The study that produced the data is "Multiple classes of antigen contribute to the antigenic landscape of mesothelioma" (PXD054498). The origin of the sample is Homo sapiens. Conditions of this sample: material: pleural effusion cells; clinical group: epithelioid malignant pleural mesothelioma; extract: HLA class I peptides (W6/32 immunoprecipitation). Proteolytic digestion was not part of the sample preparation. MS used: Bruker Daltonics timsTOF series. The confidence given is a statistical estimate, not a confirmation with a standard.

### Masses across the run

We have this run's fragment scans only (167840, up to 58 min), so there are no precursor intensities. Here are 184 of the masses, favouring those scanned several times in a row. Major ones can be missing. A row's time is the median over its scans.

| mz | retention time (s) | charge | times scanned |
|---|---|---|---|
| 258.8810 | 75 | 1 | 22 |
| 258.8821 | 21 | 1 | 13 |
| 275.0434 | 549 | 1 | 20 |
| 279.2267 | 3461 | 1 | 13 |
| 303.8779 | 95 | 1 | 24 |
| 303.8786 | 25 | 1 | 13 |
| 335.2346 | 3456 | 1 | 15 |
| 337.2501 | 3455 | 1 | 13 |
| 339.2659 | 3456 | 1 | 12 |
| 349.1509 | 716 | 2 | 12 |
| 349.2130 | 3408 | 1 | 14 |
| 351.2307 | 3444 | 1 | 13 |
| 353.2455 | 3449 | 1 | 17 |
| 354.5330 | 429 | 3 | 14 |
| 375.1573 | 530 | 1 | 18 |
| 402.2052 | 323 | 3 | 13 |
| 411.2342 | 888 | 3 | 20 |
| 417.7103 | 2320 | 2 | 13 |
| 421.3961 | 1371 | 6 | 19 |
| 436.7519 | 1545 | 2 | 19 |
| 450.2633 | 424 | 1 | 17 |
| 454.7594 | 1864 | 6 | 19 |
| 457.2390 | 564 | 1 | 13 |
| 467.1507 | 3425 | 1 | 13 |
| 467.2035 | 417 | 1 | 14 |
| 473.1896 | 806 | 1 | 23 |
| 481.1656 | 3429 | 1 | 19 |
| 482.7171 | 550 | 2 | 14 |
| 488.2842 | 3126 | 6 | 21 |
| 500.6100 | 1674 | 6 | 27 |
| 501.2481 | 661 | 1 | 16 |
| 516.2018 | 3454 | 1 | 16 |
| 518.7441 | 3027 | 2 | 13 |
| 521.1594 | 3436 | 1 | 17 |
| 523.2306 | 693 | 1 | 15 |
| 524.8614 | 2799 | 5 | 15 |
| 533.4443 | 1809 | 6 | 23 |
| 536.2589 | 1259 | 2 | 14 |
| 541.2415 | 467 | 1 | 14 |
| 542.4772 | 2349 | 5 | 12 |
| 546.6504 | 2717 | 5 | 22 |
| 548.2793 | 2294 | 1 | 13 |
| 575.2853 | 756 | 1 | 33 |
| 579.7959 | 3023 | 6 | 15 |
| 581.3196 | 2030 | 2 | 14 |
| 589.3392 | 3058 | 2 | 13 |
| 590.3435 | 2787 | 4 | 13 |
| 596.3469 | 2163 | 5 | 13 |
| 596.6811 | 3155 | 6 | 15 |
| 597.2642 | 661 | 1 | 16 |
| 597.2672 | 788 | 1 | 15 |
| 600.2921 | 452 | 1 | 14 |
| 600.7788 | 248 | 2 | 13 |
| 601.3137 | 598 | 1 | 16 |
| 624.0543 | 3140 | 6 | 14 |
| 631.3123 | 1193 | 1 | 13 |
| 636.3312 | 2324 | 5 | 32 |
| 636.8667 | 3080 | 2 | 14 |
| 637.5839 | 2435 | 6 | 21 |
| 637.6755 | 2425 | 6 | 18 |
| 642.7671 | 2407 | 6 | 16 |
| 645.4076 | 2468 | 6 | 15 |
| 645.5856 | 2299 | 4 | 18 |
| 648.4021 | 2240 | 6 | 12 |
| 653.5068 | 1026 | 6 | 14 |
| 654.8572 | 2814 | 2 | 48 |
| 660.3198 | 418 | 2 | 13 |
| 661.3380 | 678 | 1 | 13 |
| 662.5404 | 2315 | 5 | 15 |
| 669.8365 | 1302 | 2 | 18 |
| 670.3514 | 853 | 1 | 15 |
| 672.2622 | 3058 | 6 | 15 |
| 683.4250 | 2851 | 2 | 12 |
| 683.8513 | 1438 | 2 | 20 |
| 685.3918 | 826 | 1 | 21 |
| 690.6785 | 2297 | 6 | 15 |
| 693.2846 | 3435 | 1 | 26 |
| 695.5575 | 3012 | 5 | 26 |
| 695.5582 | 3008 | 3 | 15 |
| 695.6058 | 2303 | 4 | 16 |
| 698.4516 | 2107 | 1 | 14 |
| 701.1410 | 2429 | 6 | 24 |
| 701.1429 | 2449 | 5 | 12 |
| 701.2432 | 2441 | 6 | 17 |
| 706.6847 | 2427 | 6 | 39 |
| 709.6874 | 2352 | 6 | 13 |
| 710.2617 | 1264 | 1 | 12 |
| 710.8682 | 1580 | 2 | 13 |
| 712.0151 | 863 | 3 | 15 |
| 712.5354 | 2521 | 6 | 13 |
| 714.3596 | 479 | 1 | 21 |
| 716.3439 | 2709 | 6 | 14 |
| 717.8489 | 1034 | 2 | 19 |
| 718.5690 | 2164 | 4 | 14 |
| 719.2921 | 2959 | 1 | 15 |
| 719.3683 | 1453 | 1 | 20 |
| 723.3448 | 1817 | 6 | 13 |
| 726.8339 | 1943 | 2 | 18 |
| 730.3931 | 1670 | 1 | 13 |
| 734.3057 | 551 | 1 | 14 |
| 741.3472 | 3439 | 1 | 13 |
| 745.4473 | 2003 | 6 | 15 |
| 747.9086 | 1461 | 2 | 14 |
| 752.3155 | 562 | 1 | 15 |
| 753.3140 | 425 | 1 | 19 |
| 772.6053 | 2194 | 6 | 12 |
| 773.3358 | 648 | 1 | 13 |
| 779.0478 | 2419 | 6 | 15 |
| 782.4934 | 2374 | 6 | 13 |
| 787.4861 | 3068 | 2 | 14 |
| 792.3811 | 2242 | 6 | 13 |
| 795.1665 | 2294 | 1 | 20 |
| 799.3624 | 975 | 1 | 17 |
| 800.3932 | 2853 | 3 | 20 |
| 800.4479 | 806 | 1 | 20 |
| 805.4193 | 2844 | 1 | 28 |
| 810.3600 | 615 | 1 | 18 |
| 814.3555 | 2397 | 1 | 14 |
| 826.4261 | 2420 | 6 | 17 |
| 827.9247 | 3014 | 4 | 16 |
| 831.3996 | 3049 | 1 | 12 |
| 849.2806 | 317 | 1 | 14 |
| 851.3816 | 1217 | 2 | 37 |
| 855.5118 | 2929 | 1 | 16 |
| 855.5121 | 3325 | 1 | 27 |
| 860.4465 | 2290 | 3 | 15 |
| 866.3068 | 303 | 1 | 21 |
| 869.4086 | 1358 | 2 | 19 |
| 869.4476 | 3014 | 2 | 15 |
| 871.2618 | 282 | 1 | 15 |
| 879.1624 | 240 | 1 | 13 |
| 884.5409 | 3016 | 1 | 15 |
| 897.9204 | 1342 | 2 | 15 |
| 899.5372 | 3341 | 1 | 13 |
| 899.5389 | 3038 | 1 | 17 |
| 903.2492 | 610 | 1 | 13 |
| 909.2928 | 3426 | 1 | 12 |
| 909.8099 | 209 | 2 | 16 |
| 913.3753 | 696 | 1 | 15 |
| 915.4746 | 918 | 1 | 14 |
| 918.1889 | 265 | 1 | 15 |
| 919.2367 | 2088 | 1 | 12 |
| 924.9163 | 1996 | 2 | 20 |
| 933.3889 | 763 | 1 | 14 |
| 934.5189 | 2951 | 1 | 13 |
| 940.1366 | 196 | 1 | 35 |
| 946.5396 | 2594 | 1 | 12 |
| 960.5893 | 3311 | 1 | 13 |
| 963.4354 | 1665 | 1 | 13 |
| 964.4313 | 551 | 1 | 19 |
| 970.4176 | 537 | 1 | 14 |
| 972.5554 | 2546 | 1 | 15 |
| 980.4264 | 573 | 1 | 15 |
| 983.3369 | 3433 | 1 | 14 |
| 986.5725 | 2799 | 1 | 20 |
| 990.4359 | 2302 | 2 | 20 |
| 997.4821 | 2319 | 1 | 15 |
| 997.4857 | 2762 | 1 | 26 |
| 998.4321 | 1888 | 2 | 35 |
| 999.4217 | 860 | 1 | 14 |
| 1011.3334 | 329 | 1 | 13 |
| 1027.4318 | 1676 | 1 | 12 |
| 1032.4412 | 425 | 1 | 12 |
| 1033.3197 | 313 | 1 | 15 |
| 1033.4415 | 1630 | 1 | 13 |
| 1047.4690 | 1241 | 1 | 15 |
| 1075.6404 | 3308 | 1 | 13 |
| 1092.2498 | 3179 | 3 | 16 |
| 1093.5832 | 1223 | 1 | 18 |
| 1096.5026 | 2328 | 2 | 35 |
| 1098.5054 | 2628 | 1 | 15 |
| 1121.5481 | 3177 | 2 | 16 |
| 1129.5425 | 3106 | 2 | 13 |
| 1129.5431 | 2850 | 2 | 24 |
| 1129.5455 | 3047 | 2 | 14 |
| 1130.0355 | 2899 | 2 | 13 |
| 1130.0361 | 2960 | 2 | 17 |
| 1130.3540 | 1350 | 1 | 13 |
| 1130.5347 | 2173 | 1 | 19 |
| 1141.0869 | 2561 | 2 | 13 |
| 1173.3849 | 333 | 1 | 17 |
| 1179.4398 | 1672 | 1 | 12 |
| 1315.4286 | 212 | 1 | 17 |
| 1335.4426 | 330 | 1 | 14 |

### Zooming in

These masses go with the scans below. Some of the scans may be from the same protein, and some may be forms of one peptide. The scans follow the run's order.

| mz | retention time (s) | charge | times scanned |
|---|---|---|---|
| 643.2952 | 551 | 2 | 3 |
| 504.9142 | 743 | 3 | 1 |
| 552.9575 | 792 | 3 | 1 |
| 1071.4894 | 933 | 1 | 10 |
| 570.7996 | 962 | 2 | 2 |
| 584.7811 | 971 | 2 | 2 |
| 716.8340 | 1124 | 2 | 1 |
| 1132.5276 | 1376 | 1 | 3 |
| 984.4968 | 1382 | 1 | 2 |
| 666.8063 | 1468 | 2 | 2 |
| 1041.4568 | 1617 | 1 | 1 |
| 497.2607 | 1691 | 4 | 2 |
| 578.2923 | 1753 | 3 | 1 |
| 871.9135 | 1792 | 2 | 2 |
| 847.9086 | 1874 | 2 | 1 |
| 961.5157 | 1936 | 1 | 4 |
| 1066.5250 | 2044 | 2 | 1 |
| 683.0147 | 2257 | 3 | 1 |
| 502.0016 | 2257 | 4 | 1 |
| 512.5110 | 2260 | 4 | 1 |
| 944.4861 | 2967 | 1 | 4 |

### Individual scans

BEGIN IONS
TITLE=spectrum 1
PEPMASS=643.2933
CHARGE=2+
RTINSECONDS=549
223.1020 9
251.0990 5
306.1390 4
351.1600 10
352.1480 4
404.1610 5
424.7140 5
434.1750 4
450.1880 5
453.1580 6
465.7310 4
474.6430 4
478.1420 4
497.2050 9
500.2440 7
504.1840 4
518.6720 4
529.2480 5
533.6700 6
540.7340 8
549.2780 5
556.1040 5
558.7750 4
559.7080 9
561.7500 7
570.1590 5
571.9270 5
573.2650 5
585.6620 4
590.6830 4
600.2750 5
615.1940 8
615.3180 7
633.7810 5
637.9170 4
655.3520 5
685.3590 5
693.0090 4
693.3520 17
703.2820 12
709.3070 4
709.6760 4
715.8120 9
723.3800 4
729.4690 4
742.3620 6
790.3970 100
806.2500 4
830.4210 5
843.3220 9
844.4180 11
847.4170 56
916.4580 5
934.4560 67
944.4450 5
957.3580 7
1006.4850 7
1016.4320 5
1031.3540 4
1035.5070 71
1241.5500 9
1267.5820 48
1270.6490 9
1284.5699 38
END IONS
Peak labels:
| m/z | ion |
|---|---|
| 223.1020 | a2 |
| 251.0990 | b2 |
| 352.1480 | b3 |
| 549.2780 | y5 |
| 693.3520 | y7 |
| 790.3970 | y8 |
| 847.4170 | y9 |
| 916.4580 | y10-H2O |
| 934.4560 | y10 |
| 1006.4850 | b10 |
| 1035.5070 | y11 |
Match: SYTSGPGSRISSS [0.90]

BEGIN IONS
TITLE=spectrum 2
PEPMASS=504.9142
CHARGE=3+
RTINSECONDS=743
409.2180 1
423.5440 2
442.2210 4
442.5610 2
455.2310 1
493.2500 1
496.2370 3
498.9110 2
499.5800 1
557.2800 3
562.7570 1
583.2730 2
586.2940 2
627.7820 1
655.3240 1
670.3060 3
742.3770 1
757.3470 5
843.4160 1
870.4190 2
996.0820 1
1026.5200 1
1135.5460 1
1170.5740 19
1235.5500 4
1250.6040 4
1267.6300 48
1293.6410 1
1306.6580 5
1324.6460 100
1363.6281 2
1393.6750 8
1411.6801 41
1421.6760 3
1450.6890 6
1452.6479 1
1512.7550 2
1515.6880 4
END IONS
Peak labels:
| m/z | ion |
|---|---|
| 409.2180 | y3 |
| 442.2210 | y13 3+ |
| 442.5610 | y13 3+ isotope |
| 496.2370 | y4 |
| 498.9110 | prec-H2O 3+ |
| 557.2800 | y10 2+ |
| 583.2730 | y5 |
| 670.3060 | y6 |
| 757.3470 | y7 |
| 843.4160 | b9 |
| 870.4190 | y8 |
| 1026.5200 | y9 |
| 1170.5740 | y11 |
| 1250.6040 | y12-NH3 |
| 1267.6300 | y12 |
| 1306.6580 | y13-H2O |
| 1324.6460 | y13 |
| 1393.6750 | y14-H2O |
| 1411.6801 | y14 |
Match: TSGPGSRISSSSFSR [0.99]

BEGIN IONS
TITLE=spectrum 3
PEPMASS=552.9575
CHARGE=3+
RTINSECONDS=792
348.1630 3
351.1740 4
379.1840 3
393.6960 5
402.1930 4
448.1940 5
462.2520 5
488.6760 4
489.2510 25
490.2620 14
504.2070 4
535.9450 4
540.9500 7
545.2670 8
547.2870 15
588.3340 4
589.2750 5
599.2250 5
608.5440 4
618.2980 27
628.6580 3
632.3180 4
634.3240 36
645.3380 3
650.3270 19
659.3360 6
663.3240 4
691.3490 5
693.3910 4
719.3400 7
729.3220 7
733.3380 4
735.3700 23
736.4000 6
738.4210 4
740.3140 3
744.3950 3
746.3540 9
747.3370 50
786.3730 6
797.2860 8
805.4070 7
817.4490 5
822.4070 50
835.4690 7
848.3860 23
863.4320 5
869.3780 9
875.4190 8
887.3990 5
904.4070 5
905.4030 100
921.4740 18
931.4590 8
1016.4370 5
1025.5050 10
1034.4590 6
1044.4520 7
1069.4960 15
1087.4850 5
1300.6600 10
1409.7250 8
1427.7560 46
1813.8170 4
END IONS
Peak labels:
| m/z | ion |
|---|---|
| 490.2620 | y4 |
| 547.2870 | y5 |
| 634.3240 | y6 |
| 650.3270 | y12 2+ |
| 719.3400 | b6-NH3 |
| 735.3700 | y7 |
| 736.4000 | b6 |
| 805.4070 | y8-NH3 |
| 817.4490 | b7-H2O |
| 822.4070 | y8 |
| 835.4690 | b7 |
| 921.4740 | y9 |
| 1409.7250 | y13-H2O |
| 1427.7560 | y13 |
Match: TQKSYKVSTSGPRAF [0.99]
Probable co-eluting peptide: AEGTEEGARW, 2+, precursor 553.24. Ions: y4 489.2510, y5 618.2980, y6 747.3370, y7 848.3860, y8 905.4030, y9 1034.4590

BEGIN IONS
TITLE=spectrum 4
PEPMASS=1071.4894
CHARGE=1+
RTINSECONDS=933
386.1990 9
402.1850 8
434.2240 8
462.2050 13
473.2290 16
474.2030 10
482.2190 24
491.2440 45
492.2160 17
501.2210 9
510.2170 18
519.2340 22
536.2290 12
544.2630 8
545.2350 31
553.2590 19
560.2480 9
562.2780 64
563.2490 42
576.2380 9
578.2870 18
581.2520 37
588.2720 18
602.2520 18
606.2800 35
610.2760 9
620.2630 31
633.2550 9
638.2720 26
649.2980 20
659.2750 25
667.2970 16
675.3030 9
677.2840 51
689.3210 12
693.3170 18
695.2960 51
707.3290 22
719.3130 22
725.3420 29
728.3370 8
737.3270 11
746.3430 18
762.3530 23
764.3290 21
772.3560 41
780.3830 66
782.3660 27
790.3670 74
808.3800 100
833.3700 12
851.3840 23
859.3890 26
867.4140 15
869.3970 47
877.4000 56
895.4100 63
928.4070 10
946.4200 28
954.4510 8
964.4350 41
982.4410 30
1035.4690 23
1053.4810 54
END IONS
Peak labels:
| m/z | ion |
|---|---|
| 434.2240 | y5 |
| 473.2290 | y6-H2O |
| 482.2190 | a5 |
| 491.2440 | y6 |
| 510.2170 | b5 |
| 553.2590 | a6 |
| 562.2780 | y7 |
| 563.2490 | b6-H2O |
| 581.2520 | b6 |
| 610.2760 | a7 |
| 620.2630 | b7-H2O |
| 638.2720 | b7 |
| 667.2970 | a8 |
| 677.2840 | b8-H2O |
| 695.2960 | b8 |
| 707.3290 | y8-H2O |
| 725.3420 | y8 |
| 780.3830 | a9 |
| 782.3660 | y9 |
| 790.3670 | b9-H2O |
| 808.3800 | b9 |
| 851.3840 | y10-H2O |
| 867.4140 | a10 |
| 869.3970 | y10 |
| 877.4000 | b10-H2O |
| 895.4100 | b10 |
| 954.4510 | a11 |
| 964.4350 | b11-H2O |
| 982.4410 | b11 |
| 1053.4810 | prec-H2O |
Match: TTSGYAGGLSSA [0.99]

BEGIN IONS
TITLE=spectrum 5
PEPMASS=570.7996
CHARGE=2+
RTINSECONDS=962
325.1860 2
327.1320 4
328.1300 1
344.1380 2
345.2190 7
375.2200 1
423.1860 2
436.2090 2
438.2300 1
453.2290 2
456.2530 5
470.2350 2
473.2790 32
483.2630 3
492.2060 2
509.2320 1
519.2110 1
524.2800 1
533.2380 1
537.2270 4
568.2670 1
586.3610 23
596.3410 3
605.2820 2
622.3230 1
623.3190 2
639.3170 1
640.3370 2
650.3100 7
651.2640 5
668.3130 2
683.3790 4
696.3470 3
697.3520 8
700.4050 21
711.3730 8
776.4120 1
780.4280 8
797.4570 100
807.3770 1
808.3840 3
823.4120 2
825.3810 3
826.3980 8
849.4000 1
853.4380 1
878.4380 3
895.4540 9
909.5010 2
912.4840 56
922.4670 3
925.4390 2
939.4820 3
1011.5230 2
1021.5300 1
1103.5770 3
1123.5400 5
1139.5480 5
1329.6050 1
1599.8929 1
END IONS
Peak labels:
| m/z | ion |
|---|---|
| 325.1860 | internal PNI |
| 327.1320 | internal DPN |
| 328.1300 | internal DPN isotope |
| 344.1380 | b3 |
| 345.2190 | y3 |
| 423.1860 | b4-H2O |
| 456.2530 | y4-NH3 |
| 473.2790 | y4 |
| 524.2800 | internal PNIQA |
| 537.2270 | b5-H2O |
| 586.3610 | y5 |
| 650.3100 | b6-H2O |
| 668.3130 | b6 |
| 683.3790 | y6-NH3 |
| 700.4050 | y6 |
| 780.4280 | y7-NH3 |
| 797.4570 | y7 |
| 849.4000 | b8-H2O |
| 895.4540 | y8-NH3 |
| 912.4840 | y8 |
| 1011.5230 | y9 |
Match: EVDPNIQAVR [0.99]

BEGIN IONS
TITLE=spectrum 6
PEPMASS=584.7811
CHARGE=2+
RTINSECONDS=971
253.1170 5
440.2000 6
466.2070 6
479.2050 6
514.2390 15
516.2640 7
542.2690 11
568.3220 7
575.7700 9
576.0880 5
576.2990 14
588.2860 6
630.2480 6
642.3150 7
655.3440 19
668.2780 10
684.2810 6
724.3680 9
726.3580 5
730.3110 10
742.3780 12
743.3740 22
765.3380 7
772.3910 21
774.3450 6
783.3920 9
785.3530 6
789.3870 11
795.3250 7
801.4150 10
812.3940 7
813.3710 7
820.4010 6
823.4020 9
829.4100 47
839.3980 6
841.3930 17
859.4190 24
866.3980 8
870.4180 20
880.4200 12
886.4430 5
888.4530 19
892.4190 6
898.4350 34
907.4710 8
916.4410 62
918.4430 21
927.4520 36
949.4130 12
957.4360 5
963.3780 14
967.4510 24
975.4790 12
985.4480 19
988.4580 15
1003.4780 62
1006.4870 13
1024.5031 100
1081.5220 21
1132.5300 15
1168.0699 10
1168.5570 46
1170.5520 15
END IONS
Peak labels:
| m/z | ion |
|---|---|
| 253.1170 | y2 |
| 542.2690 | b6 |
| 575.7700 | prec-H2O 2+ |
| 655.3440 | b7 |
| 724.3680 | b8-H2O |
| 742.3780 | b8 |
| 783.3920 | y7 |
| 801.4150 | a9 |
| 812.3940 | b9-NH3 |
| 829.4100 | b9 |
| 870.4180 | y8 |
| 888.4530 | a10 |
| 898.4350 | b10-H2O |
| 916.4410 | b10 |
| 927.4520 | y9 |
| 975.4790 | a11 |
| 985.4480 | b11-H2O |
| 1003.4780 | b11 |
| 1006.4870 | y10-H2O |
| 1024.5031 | y10 |
| 1081.5220 | y11 |
| 1168.5570 | prec |
Match: SGPGSRISSSSF [0.99]

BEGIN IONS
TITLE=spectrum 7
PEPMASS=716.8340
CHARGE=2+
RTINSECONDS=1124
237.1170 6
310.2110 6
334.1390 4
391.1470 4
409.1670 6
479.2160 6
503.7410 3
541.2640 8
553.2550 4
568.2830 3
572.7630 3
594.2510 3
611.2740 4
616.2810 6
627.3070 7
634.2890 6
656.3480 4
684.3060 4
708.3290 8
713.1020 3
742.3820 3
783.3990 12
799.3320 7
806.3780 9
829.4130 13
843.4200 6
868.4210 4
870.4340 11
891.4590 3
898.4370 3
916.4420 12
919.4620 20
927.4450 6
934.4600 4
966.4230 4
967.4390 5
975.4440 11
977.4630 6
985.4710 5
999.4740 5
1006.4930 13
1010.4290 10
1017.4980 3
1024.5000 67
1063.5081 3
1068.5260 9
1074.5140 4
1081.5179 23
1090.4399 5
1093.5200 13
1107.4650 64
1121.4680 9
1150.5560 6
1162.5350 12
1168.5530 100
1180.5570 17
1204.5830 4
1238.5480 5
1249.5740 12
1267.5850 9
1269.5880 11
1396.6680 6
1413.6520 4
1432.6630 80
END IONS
Relative to scan 6, the neutral mass is about 264.11 Da heavier. Recurring here: scan 6's y7, y8, y9, y10 and y11. Shifted by that mass: that scan's b6 to 806.3780 (b8 here), b7 to 919.4620 (b9 here), b8 to 1006.4930 (b10 here), b9 to 1093.5200 (b11 here), b10 to 1180.5570 (b12 here).
Peak labels:
| m/z | ion |
|---|---|
| 237.1170 | a2 |
| 334.1390 | b3-H2O |
| 409.1670 | b4 |
| 503.7410 | b10 2+ |
| 541.2640 | y11 2+ |
| 627.3070 | y6 |
| 634.2890 | b13 2+ |
| 708.3290 | prec-NH3 2+ |
| 783.3990 | y7 |
| 806.3780 | b8 |
| 870.4340 | y8 |
| 891.4590 | a9 |
| 919.4620 | b9 |
| 927.4450 | y9 |
| 1006.4930 | b10 |
| 1024.5000 | y10 |
| 1063.5081 | y11-H2O |
| 1081.5179 | y11 |
| 1093.5200 | b11 |
| 1150.5560 | y12-H2O |
| 1162.5350 | b12-H2O |
| 1168.5530 | y12 |
| 1180.5570 | b12 |
| 1249.5740 | b13-H2O |
| 1267.5850 | b13 |
| 1269.5880 | y13 |
| 1432.6630 | prec |
Match: YTSGPGSRISSSSF [0.99]

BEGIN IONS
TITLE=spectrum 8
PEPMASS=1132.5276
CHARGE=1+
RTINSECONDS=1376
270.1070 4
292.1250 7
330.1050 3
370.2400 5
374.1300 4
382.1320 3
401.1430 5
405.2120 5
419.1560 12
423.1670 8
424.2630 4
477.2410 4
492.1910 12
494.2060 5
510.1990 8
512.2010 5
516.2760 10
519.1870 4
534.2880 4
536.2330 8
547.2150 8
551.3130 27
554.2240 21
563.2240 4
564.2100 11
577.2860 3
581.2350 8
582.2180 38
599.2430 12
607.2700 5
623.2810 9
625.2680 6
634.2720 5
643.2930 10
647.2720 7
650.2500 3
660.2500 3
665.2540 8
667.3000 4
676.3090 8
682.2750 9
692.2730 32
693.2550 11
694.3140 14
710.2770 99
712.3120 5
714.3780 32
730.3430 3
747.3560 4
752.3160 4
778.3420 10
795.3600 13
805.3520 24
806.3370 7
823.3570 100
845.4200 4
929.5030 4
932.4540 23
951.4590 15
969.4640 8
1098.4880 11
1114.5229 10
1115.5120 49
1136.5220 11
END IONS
Peak labels:
| m/z | ion |
|---|---|
| 292.1250 | internal YQ |
| 370.2400 | internal QIK |
| 401.1430 | b4-H2O |
| 405.2120 | internal YQI |
| 419.1560 | b4 |
| 423.1670 | internal MYQ |
| 510.1990 | internal SMYQ |
| 534.2880 | y4-NH3 |
| 551.3130 | y4 |
| 554.2240 | a5 |
| 564.2100 | b5-H2O |
| 582.2180 | b5 |
| 682.2750 | a6 |
| 692.2730 | b6-H2O |
| 693.2550 | b6-NH3 |
| 710.2770 | b6 |
| 714.3780 | y5 |
| 795.3600 | a7 |
| 805.3520 | b7-H2O |
| 806.3370 | b7-NH3 |
| 823.3570 | b7 |
| 845.4200 | y6 |
| 932.4540 | y7 |
| 951.4590 | b8 |
| 1114.5229 | prec-H2O |
| 1115.5120 | prec-NH3 |
Match: AESMYQIKY [0.99]

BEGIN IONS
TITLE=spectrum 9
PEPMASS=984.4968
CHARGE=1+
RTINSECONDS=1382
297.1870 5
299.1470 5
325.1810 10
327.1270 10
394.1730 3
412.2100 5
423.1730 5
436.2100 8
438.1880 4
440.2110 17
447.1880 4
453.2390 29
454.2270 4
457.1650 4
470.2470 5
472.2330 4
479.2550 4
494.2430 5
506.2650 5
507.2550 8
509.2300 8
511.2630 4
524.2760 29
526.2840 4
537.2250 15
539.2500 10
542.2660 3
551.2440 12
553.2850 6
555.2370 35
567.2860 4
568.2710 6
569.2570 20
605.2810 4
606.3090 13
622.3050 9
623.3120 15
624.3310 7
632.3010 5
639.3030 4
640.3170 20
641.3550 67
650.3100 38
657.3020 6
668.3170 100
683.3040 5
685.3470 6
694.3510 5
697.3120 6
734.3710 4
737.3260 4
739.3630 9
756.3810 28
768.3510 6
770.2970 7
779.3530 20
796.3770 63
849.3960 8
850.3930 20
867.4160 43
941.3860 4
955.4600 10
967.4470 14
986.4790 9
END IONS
Relative to scan 5, the neutral mass is about 156.10 Da lighter. The peaks in common include that scan's b6. Shifted by that mass: that scan's y7 to 641.3550 (y6 here), y8 to 756.3810 (y7 here).
Peak labels:
| m/z | ion |
|---|---|
| 325.1810 | internal PNI |
| 327.1270 | internal DPN |
| 440.2110 | internal DPNI |
| 453.2390 | internal PNIQ |
| 524.2760 | internal PNIQA |
| 537.2250 | b5-H2O |
| 555.2370 | b5 |
| 624.3310 | y6-NH3 |
| 640.3170 | a6 |
| 641.3550 | y6 |
| 650.3100 | b6-H2O |
| 668.3170 | b6 |
| 739.3630 | y7-NH3 |
| 756.3810 | y7 |
| 779.3530 | b7-NH3 |
| 796.3770 | b7 |
| 849.3960 | b8-H2O |
| 850.3930 | b8-NH3 |
| 867.4160 | b8 |
Match: EVDPNIQAV [0.99]

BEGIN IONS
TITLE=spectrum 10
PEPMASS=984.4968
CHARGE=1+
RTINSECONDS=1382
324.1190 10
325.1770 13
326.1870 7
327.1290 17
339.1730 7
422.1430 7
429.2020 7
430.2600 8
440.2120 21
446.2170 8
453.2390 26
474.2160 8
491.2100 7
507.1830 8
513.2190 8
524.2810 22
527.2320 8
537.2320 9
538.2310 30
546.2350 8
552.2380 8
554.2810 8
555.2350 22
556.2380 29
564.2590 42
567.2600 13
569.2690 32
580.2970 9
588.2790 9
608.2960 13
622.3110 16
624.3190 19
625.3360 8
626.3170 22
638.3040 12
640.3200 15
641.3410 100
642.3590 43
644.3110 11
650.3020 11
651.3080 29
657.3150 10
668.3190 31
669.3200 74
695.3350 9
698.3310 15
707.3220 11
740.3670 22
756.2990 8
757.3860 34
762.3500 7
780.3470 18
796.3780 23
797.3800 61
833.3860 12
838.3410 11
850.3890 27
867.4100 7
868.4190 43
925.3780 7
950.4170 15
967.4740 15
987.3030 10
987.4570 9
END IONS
The same precursor as scan 9 and at about the same time. Recurring here: that scan's b5, b6, b7 and b8.
Peak labels:
| m/z | ion |
|---|---|
| 327.1290 | internal DPN |
| 430.2600 | y4 |
| 440.2120 | internal DPNI |
| 453.2390 | internal PNIQ |
| 524.2810 | internal PNIQA |
| 527.2320 | a5 |
| 537.2320 | b5-H2O |
| 555.2350 | b5 |
| 624.3190 | y6-NH3 |
| 640.3200 | a6 |
| 650.3020 | b6-H2O |
| 668.3190 | b6 |
| 796.3780 | b7 |
| 850.3890 | b8-NH3 |
| 867.4100 | b8 |
| 967.4740 | prec-NH3 |
Match: EVDPNIQAV [0.99]

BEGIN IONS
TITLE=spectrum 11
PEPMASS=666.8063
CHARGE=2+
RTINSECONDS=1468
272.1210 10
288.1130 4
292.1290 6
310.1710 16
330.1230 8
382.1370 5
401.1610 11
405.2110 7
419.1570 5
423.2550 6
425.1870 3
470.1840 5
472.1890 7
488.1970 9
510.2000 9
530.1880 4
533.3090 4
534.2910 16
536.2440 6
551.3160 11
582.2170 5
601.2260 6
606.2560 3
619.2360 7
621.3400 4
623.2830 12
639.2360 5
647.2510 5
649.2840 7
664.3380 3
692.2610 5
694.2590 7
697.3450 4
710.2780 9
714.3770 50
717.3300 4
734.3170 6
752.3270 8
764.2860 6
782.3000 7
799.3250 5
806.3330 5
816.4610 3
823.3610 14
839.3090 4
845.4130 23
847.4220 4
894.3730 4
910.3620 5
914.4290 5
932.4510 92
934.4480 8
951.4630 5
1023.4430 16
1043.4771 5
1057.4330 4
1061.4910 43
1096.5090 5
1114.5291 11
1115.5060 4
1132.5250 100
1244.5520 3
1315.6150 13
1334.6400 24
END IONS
Compared with scan 8, this peptide measures about 200.08 Da heavier. Recurring here: that scan's y4, y5, y6 and y7. Moved by the same mass: scan 8's b4 to 619.2360 (b6 here), b5 to 782.3000 (b7 here), b6 to 910.3620 (b8 here), b7 to 1023.4430 (b9 here).
Peak labels:
| m/z | ion |
|---|---|
| 272.1210 | b3 |
| 288.1130 | internal AES |
| 292.1290 | internal YQ |
| 310.1710 | y2 |
| 330.1230 | internal EAE |
| 382.1370 | internal SMY |
| 401.1610 | b4 |
| 405.2110 | internal YQI |
| 419.1570 | internal AESM |
| 423.2550 | y3 |
| 470.1840 | b5-H2O |
| 488.1970 | b5 |
| 510.2000 | internal SMYQ |
| 533.3090 | y4-H2O |
| 534.2910 | y4-NH3 |
| 536.2440 | internal MYQI |
| 551.3160 | y4 |
| 601.2260 | b6-H2O |
| 619.2360 | b6 |
| 697.3450 | y5-NH3 |
| 714.3770 | y5 |
| 764.2860 | b7-H2O |
| 782.3000 | b7 |
| 845.4130 | y6 |
| 910.3620 | b8 |
| 914.4290 | y7-H2O |
| 932.4510 | y7 |
| 1023.4430 | b9 |
| 1043.4771 | y8-H2O |
| 1061.4910 | y8 |
| 1114.5291 | y9-H2O |
| 1115.5060 | y9-NH3 |
| 1132.5250 | y9 |
| 1244.5520 | y10-NH3 |
Match: AEAESMYQIKY [0.99]

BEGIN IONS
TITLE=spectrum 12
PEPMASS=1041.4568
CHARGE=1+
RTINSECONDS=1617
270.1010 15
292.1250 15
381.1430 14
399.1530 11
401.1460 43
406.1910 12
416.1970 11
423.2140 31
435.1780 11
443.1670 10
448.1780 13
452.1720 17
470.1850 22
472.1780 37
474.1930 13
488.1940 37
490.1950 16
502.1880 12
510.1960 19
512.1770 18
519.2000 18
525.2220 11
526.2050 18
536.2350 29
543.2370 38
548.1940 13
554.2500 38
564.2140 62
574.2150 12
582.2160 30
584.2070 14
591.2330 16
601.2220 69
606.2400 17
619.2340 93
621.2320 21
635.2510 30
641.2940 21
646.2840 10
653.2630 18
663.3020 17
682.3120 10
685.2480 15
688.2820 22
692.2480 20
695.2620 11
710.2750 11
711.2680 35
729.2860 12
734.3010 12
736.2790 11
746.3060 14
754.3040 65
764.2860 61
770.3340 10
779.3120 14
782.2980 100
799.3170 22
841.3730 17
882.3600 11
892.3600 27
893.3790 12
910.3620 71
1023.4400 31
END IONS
Compared with scan 11, this peptide measures about 291.15 Da lighter. Shared peaks include that scan's b5, b6, b7 and b8. Shifted by that mass: scan 11's y7 to 641.2940 (y5 here), y8 to 770.3340 (y6 here), y9 to 841.3730 (y7 here).
Peak labels:
| m/z | ion |
|---|---|
| 423.2140 | y3 |
| 470.1850 | b5-H2O |
| 488.1940 | b5 |
| 510.1960 | internal SMYQ |
| 554.2500 | y4 |
| 591.2330 | a6 |
| 601.2220 | b6-H2O |
| 619.2340 | b6 |
| 641.2940 | y5 |
| 754.3040 | a7 |
| 764.2860 | b7-H2O |
| 770.3340 | y6 |
| 782.2980 | b7 |
| 841.3730 | y7 |
| 882.3600 | a8 |
| 892.3600 | b8-H2O |
| 910.3620 | b8 |
| 1023.4400 | prec-H2O |
Match: AEAESMYQI [0.99]

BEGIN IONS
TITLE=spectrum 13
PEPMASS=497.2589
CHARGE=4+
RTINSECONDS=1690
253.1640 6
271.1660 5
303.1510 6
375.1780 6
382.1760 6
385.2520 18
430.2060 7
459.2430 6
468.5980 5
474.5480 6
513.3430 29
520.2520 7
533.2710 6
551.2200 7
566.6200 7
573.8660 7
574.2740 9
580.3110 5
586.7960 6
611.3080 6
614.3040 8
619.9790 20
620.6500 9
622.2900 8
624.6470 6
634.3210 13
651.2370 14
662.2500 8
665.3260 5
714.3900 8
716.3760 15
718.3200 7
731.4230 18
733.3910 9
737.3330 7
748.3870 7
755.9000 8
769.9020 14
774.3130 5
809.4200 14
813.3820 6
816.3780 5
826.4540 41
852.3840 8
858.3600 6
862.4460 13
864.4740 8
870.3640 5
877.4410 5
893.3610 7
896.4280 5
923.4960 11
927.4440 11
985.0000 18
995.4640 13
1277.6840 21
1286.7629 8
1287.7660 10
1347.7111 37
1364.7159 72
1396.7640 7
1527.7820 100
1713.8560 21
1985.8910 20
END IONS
Peak labels:
| m/z | ion |
|---|---|
| 375.1780 | internal SMR |
| 385.2520 | y3 |
| 513.3430 | y4 |
| 619.9790 | y15 3+ |
| 622.2900 | b5 |
| 714.3900 | y6-NH3 |
| 731.4230 | y6 |
| 737.3330 | b12 2+ |
| 862.4460 | y7 |
| 927.4440 | b15-NH3 2+ |
| 1277.6840 | y10 |
| 1347.7111 | y11-NH3 |
| 1364.7159 | y11 |
| 1527.7820 | y12 |
| 1713.8560 | y13 |
Match: KGSWYSMRKMSMKIRP [0.99]

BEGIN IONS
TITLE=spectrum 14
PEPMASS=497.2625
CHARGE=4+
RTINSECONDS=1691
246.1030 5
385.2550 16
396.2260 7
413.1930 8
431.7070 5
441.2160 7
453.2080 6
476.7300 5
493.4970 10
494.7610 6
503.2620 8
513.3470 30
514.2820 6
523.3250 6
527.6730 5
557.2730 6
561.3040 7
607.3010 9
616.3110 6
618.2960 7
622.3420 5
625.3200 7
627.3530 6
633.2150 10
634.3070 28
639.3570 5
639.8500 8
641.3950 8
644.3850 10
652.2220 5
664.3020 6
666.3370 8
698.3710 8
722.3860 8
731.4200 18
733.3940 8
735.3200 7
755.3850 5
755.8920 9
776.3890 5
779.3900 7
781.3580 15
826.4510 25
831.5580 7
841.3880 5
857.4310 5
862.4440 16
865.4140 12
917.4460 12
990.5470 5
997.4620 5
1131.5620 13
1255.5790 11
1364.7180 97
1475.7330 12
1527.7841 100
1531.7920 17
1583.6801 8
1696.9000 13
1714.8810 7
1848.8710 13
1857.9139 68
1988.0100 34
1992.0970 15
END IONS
The same precursor as scan 13 and at about the same time. Recurring here: that scan's y3, y4, y6, y7, y11 and y12.
Peak labels:
| m/z | ion |
|---|---|
| 385.2550 | y3 |
| 441.2160 | b4-H2O |
| 513.3470 | y4 |
| 627.3530 | y5-NH3 |
| 639.3570 | y10 2+ |
| 644.3850 | y5 |
| 731.4200 | y6 |
| 755.3850 | y12-H2O 2+ |
| 755.8920 | y12-NH3 2+ |
| 857.4310 | y13 2+ |
| 862.4440 | y7 |
| 990.5470 | y8 |
| 1255.5790 | b10 |
| 1364.7180 | y11 |
| 1527.7841 | y12 |
| 1714.8810 | b14 |
| 1857.9139 | y15 |
Match: KGSWYSMRKMSMKIRP [0.99]

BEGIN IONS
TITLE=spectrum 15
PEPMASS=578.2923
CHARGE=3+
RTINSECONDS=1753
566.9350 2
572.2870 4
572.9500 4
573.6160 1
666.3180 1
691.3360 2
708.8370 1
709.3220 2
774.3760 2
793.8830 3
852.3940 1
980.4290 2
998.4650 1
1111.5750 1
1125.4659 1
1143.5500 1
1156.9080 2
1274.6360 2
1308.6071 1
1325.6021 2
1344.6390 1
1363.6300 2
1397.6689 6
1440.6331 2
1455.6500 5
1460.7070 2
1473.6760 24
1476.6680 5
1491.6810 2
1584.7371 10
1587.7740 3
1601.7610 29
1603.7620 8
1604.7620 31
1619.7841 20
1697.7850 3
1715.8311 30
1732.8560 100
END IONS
Relative to scan 13, this peptide measures about 253.15 Da lighter. Shifted by that mass: that scan's y11 to 1111.5750 (y9 here), y12 to 1274.6360 (y10 here), y13 to 1460.7070 (y11 here).
Peak labels:
| m/z | ion |
|---|---|
| 572.2870 | prec-H2O 3+ |
| 709.3220 | b6 |
| 774.3760 | y12 2+ |
| 793.8830 | y13-H2O 2+ |
| 1111.5750 | y9 |
| 1274.6360 | y10 |
| 1325.6021 | b11-NH3 |
| 1455.6500 | b12-H2O |
| 1460.7070 | y11 |
| 1473.6760 | b12 |
| 1584.7371 | b13-NH3 |
| 1601.7610 | b13 |
| 1604.7620 | y13 |
| 1732.8560 | prec |
Match: KGSWYSMRKMSMKI [0.99]

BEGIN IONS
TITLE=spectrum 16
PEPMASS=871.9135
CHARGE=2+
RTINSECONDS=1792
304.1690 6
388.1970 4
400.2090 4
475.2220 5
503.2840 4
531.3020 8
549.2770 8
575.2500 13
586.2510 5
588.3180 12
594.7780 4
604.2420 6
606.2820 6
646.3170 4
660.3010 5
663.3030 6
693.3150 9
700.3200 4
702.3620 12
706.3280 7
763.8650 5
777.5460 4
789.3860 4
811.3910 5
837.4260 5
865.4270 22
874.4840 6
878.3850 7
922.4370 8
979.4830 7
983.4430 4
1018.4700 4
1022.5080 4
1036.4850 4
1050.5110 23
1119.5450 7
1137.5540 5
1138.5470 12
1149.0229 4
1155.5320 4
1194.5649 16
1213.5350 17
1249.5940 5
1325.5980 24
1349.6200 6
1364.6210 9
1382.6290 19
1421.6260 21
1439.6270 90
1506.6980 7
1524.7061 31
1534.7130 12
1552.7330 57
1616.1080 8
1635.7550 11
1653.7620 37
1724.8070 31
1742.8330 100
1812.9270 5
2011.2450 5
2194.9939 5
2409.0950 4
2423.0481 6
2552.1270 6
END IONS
Peak labels:
| m/z | ion |
|---|---|
| 304.1690 | b2 |
| 400.2090 | b4-H2O |
| 531.3020 | b5 |
| 549.2770 | y6 |
| 588.3180 | b6 |
| 606.2820 | y7 |
| 663.3030 | b15 2+ |
| 693.3150 | y8 |
| 702.3620 | b8 |
| 789.3860 | y19-H2O 2+ |
| 837.4260 | a9 |
| 865.4270 | b9 |
| 878.3850 | y11 |
| 922.4370 | b10 |
| 979.4830 | b11 |
| 1022.5080 | a12 |
| 1050.5110 | b12 |
| 1119.5450 | b13-H2O |
| 1137.5540 | b13 |
| 1155.5320 | y14 |
| 1194.5649 | b14 |
| 1325.5980 | b15 |
| 1364.6210 | b16-H2O |
| 1382.6290 | b16 |
| 1421.6260 | b17-H2O |
| 1439.6270 | b17 |
| 1534.7130 | b18-H2O |
| 1552.7330 | b18 |
| 1635.7550 | b19-H2O |
| 1653.7620 | b19 |
| 1742.8330 | prec |
Match: FRGGLGGGYGGASGMGGITA [0.98]

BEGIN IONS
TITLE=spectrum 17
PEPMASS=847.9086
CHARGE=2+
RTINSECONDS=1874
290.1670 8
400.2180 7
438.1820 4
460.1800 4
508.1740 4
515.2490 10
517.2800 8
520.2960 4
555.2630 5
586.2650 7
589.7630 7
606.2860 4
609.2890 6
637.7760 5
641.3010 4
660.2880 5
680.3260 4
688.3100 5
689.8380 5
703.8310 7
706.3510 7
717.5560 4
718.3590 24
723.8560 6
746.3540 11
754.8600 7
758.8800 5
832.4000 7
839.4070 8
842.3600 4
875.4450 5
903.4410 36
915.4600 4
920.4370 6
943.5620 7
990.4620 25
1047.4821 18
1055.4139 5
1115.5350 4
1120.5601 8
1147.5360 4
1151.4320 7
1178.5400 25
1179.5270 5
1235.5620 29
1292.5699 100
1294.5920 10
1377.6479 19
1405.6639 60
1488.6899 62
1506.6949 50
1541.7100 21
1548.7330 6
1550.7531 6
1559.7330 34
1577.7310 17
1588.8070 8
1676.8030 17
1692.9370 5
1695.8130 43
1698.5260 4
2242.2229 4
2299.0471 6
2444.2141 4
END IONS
Peak labels:
| m/z | ion |
|---|---|
| 290.1670 | y3 |
| 515.2490 | b13-H2O 2+ |
| 517.2800 | y6 |
| 589.7630 | b14 2+ |
| 637.7760 | b16-H2O 2+ |
| 718.3590 | b8 |
| 832.4000 | b10 |
| 839.4070 | prec-NH3 2+ |
| 875.4450 | a11 |
| 903.4410 | b11 |
| 920.4370 | y11 |
| 990.4620 | b12 |
| 1047.4821 | b13 |
| 1178.5400 | b14 |
| 1179.5270 | y14-H2O |
| 1235.5620 | b15 |
| 1292.5699 | b16 |
| 1377.6479 | a17 |
| 1405.6639 | b17 |
| 1488.6899 | b18-H2O |
| 1506.6949 | b18 |
| 1559.7330 | b19-H2O |
| 1577.7310 | b19 |
Match: RGGLGGGYGGASGMGGITAV [0.99]

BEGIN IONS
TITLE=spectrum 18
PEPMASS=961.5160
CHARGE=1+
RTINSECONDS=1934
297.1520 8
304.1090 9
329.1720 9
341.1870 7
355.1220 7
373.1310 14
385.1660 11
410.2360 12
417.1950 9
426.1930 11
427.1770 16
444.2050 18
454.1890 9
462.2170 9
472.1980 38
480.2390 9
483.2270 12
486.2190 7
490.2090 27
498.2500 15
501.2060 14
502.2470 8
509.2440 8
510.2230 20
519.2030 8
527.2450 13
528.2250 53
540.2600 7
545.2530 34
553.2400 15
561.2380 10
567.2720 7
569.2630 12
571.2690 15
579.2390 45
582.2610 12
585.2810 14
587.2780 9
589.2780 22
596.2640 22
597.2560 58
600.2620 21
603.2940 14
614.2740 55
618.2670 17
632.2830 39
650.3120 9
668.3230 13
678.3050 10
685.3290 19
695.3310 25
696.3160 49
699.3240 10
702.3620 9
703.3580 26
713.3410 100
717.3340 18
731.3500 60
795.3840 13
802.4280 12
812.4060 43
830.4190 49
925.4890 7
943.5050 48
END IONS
Peak labels:
| m/z | ion |
|---|---|
| 304.1090 | internal SDT |
| 417.1950 | internal ISDT |
| 426.1930 | b4-H2O |
| 427.1770 | b4-NH3 |
| 444.2050 | b4 |
| 527.2450 | b5-H2O |
| 528.2250 | b5-NH3 |
| 545.2530 | b5 |
| 614.2740 | b6-H2O |
| 632.2830 | b6 |
| 702.3620 | y7-H2O |
| 703.3580 | a7 |
| 713.3410 | b7-H2O |
| 731.3500 | b7 |
| 802.4280 | a8 |
| 812.4060 | b8-H2O |
| 830.4190 | b8 |
| 943.5050 | prec-H2O |
Match: QISDTSVVL [0.99]

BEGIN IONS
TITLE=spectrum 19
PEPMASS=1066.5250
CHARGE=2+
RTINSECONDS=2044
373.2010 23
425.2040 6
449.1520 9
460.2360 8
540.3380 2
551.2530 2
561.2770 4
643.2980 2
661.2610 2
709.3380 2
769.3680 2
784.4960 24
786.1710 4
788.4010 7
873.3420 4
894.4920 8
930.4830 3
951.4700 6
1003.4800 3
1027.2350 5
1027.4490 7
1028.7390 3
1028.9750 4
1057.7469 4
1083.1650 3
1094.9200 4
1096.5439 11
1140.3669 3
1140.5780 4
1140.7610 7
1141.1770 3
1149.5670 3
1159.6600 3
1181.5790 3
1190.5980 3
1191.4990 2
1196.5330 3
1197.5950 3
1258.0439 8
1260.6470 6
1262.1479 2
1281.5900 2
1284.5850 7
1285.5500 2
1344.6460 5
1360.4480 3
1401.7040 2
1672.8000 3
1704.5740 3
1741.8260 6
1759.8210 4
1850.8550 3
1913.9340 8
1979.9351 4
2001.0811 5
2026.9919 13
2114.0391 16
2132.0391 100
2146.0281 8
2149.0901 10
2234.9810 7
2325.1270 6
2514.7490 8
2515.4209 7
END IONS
Peak labels:
| m/z | ion |
|---|---|
| 373.2010 | y4 |
| 460.2360 | y5 |
| 561.2770 | y6 |
| 709.3380 | b7 |
| 788.4010 | y9 |
| 951.4700 | y10 |
| 1181.5790 | b13 |
| 1196.5330 | y13 |
| 1344.6460 | b14 |
| 1401.7040 | b15 |
| 1672.8000 | b18 |
| 1741.8260 | b19-H2O |
| 1759.8210 | b19 |
| 1913.9340 | b21 |
| 2026.9919 | b22 |
| 2132.0391 | prec |
Match: KTTSGYAGGLSSAYGGLTSPGLS [0.90]

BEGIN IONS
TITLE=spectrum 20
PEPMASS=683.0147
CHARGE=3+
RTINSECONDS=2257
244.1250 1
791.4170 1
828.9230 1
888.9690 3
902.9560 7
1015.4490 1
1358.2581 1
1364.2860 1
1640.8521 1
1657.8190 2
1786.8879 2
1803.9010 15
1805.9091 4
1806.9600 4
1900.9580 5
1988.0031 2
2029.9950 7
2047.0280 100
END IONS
Peak labels:
| m/z | ion |
|---|---|
| 244.1250 | y2 |
| 791.4170 | y6 |
| 828.9230 | b13 2+ |
| 1015.4490 | b8 |
| 1786.8879 | b14-NH3 |
| 1803.9010 | b14 |
| 1900.9580 | b15 |
| 2047.0280 | prec |
Match: YSMRKMSMKIRPFFPQ [0.90]

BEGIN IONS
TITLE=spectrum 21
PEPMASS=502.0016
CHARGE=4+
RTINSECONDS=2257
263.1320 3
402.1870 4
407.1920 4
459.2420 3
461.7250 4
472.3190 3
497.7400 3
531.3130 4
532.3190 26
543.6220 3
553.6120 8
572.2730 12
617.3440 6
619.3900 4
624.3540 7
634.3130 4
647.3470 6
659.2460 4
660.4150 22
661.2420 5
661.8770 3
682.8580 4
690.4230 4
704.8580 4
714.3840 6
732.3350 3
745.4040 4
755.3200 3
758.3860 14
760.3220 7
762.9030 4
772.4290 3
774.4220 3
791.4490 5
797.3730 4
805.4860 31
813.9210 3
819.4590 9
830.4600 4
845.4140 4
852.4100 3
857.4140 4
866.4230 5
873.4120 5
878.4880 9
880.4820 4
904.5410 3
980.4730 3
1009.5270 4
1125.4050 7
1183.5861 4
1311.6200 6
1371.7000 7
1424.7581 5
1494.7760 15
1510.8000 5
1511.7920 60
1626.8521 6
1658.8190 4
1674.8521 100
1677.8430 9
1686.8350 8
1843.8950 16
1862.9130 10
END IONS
Peak labels:
| m/z | ion |
|---|---|
| 263.1320 | y2 |
| 497.7400 | prec-NH3 4+ |
| 532.3190 | y4 |
| 660.4150 | y5 |
| 774.4220 | y6-NH3 |
| 791.4490 | y6 |
| 878.4880 | y7 |
| 1009.5270 | y8 |
| 1424.7581 | y11 |
| 1494.7760 | y12-NH3 |
| 1511.7920 | y12 |
| 1674.8521 | y13 |
| 1843.8950 | y14-NH3 |
Match: GSWYSMRKMSMKIRPF [0.99]

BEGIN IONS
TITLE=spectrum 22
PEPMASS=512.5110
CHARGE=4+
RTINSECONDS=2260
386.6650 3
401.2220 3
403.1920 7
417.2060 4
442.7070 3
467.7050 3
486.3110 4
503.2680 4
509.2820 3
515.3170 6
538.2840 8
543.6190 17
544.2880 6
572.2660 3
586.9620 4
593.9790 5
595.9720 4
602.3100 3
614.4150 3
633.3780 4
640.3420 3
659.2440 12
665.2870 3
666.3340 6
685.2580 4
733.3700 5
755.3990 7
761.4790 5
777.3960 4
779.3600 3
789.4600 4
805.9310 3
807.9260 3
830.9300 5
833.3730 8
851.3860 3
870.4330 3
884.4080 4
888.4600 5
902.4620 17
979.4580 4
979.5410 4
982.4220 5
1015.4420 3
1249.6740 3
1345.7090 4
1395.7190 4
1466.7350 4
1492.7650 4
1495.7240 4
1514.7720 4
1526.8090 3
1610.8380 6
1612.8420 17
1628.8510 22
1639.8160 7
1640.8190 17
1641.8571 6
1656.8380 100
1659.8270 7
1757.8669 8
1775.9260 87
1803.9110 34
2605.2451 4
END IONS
Peak labels:
| m/z | ion |
|---|---|
| 401.2220 | internal RPF |
| 442.7070 | b7 2+ |
| 503.2680 | internal SMRK |
| 572.2660 | b9 2+ |
| 666.3340 | b5 |
| 755.3990 | b12 2+ |
| 779.3600 | b6-H2O |
| 884.4080 | b7 |
| 902.4620 | b14 2+ |
| 1015.4420 | b8 |
| 1395.7190 | b11-NH3 |
| 1492.7650 | b12-NH3 |
| 1628.8510 | a13 |
| 1639.8160 | b13-NH3 |
| 1656.8380 | b13 |
| 1775.9260 | a14 |
| 1803.9110 | b14 |
Match: YSMRKMSMKIRPFFPQ [0.90]

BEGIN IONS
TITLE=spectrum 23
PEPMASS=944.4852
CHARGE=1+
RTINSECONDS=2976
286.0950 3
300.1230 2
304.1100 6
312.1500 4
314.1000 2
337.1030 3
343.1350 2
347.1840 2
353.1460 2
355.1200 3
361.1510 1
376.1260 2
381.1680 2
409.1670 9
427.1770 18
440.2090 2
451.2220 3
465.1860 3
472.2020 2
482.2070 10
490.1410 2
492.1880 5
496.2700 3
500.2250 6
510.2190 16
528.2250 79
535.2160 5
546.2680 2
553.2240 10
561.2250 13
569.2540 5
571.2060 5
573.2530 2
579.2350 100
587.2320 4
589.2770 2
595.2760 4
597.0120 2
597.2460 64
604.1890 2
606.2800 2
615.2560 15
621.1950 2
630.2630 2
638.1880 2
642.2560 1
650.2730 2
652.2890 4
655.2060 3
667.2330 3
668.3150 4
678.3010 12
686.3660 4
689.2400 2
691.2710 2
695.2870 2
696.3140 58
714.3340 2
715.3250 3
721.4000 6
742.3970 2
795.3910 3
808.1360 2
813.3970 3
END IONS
Relative to scan 18, the neutral mass is about 17.03 Da lighter. Shifted by that mass: that scan's b4 to 427.1770, b5 to 528.2250, b6 to 615.2560, b7 to 714.3340, b8 to 813.3970.
Peak labels:
| m/z | ion |
|---|---|
| 304.1100 | internal SDT |
| 312.1500 | b3 |
| 409.1670 | b4-H2O |
| 427.1770 | b4 |
| 500.2250 | a5 |
| 510.2190 | b5-H2O |
| 528.2250 | b5 |
| 597.2460 | b6-H2O |
| 615.2560 | b6 |
| 696.3140 | b7-H2O |
| 714.3340 | b7 |
| 795.3910 | b8-H2O |
| 813.3970 | b8 |
Match: [Gln->pyro-Glu]-QISDTSVVL [0.99]

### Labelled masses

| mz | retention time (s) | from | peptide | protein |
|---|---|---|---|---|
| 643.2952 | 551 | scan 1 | SYTSGPGSRISSS | KRT8 (or a close relative) |
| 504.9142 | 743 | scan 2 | TSGPGSRISSSSFSR | KRT8 (or a close relative) |
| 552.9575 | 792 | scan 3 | TQKSYKVSTSGPRAF | KRT8 (or a close relative) |
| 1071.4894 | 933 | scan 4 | TTSGYAGGLSSA | KRT8 (or a close relative) |
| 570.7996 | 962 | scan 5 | EVDPNIQAVR | KRT8 (or a close relative) |
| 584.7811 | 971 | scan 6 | SGPGSRISSSSF | KRT8 (or a close relative) |
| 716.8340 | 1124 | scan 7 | YTSGPGSRISSSSF | KRT8 (or a close relative) |
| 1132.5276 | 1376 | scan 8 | AESMYQIKY | KRT8 (or a close relative) |
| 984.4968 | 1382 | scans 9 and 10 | EVDPNIQAV | KRT8 (or a close relative) |
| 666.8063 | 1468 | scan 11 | AEAESMYQIKY | KRT8 (or a close relative) |
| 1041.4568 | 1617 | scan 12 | AEAESMYQI | KRT8 (or a close relative) |
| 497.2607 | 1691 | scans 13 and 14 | KGSWYSMRKMSMKIRP | FGB |
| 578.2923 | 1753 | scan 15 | KGSWYSMRKMSMKI | FGB |
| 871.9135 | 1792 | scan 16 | FRGGLGGGYGGASGMGGITA | KRT8 (or a close relative) |
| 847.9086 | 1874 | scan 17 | RGGLGGGYGGASGMGGITAV | KRT8 (or a close relative) |
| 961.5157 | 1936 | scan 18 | QISDTSVVL | KRT8 (or a close relative) |
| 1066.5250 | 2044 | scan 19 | KTTSGYAGGLSSAYGGLTSPGLS | KRT8 (or a close relative) |
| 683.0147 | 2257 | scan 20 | YSMRKMSMKIRPFFPQ | FGB |
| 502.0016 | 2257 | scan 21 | GSWYSMRKMSMKIRPF | FGB |
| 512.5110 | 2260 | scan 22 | YSMRKMSMKIRPFFPQ | FGB |
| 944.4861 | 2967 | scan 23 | [Gln->pyro-Glu]-QISDTSVVL | KRT8 (or a close relative) |

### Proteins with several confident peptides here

- Scans 1, 2, 3, 4, 5, 6, 7, 8, 9, 10, 11, 12, 16, 17, 18, 19 and 23: 15 peptides of Keratin, type II cytoskeletal 8 (KRT8, P05787). These scans cover residues 6-20, 24-40, 46-66, 79-88, 238-246, 276-286 and 414-436 of its 483 residues. 1 of the peptides could also come from a close relative.
- Scans 13, 14, 15, 20, 21 and 22: 4 peptides of Fibrinogen beta chain (FGB, P02675). These scans cover residues 471-490 of its 491 residues.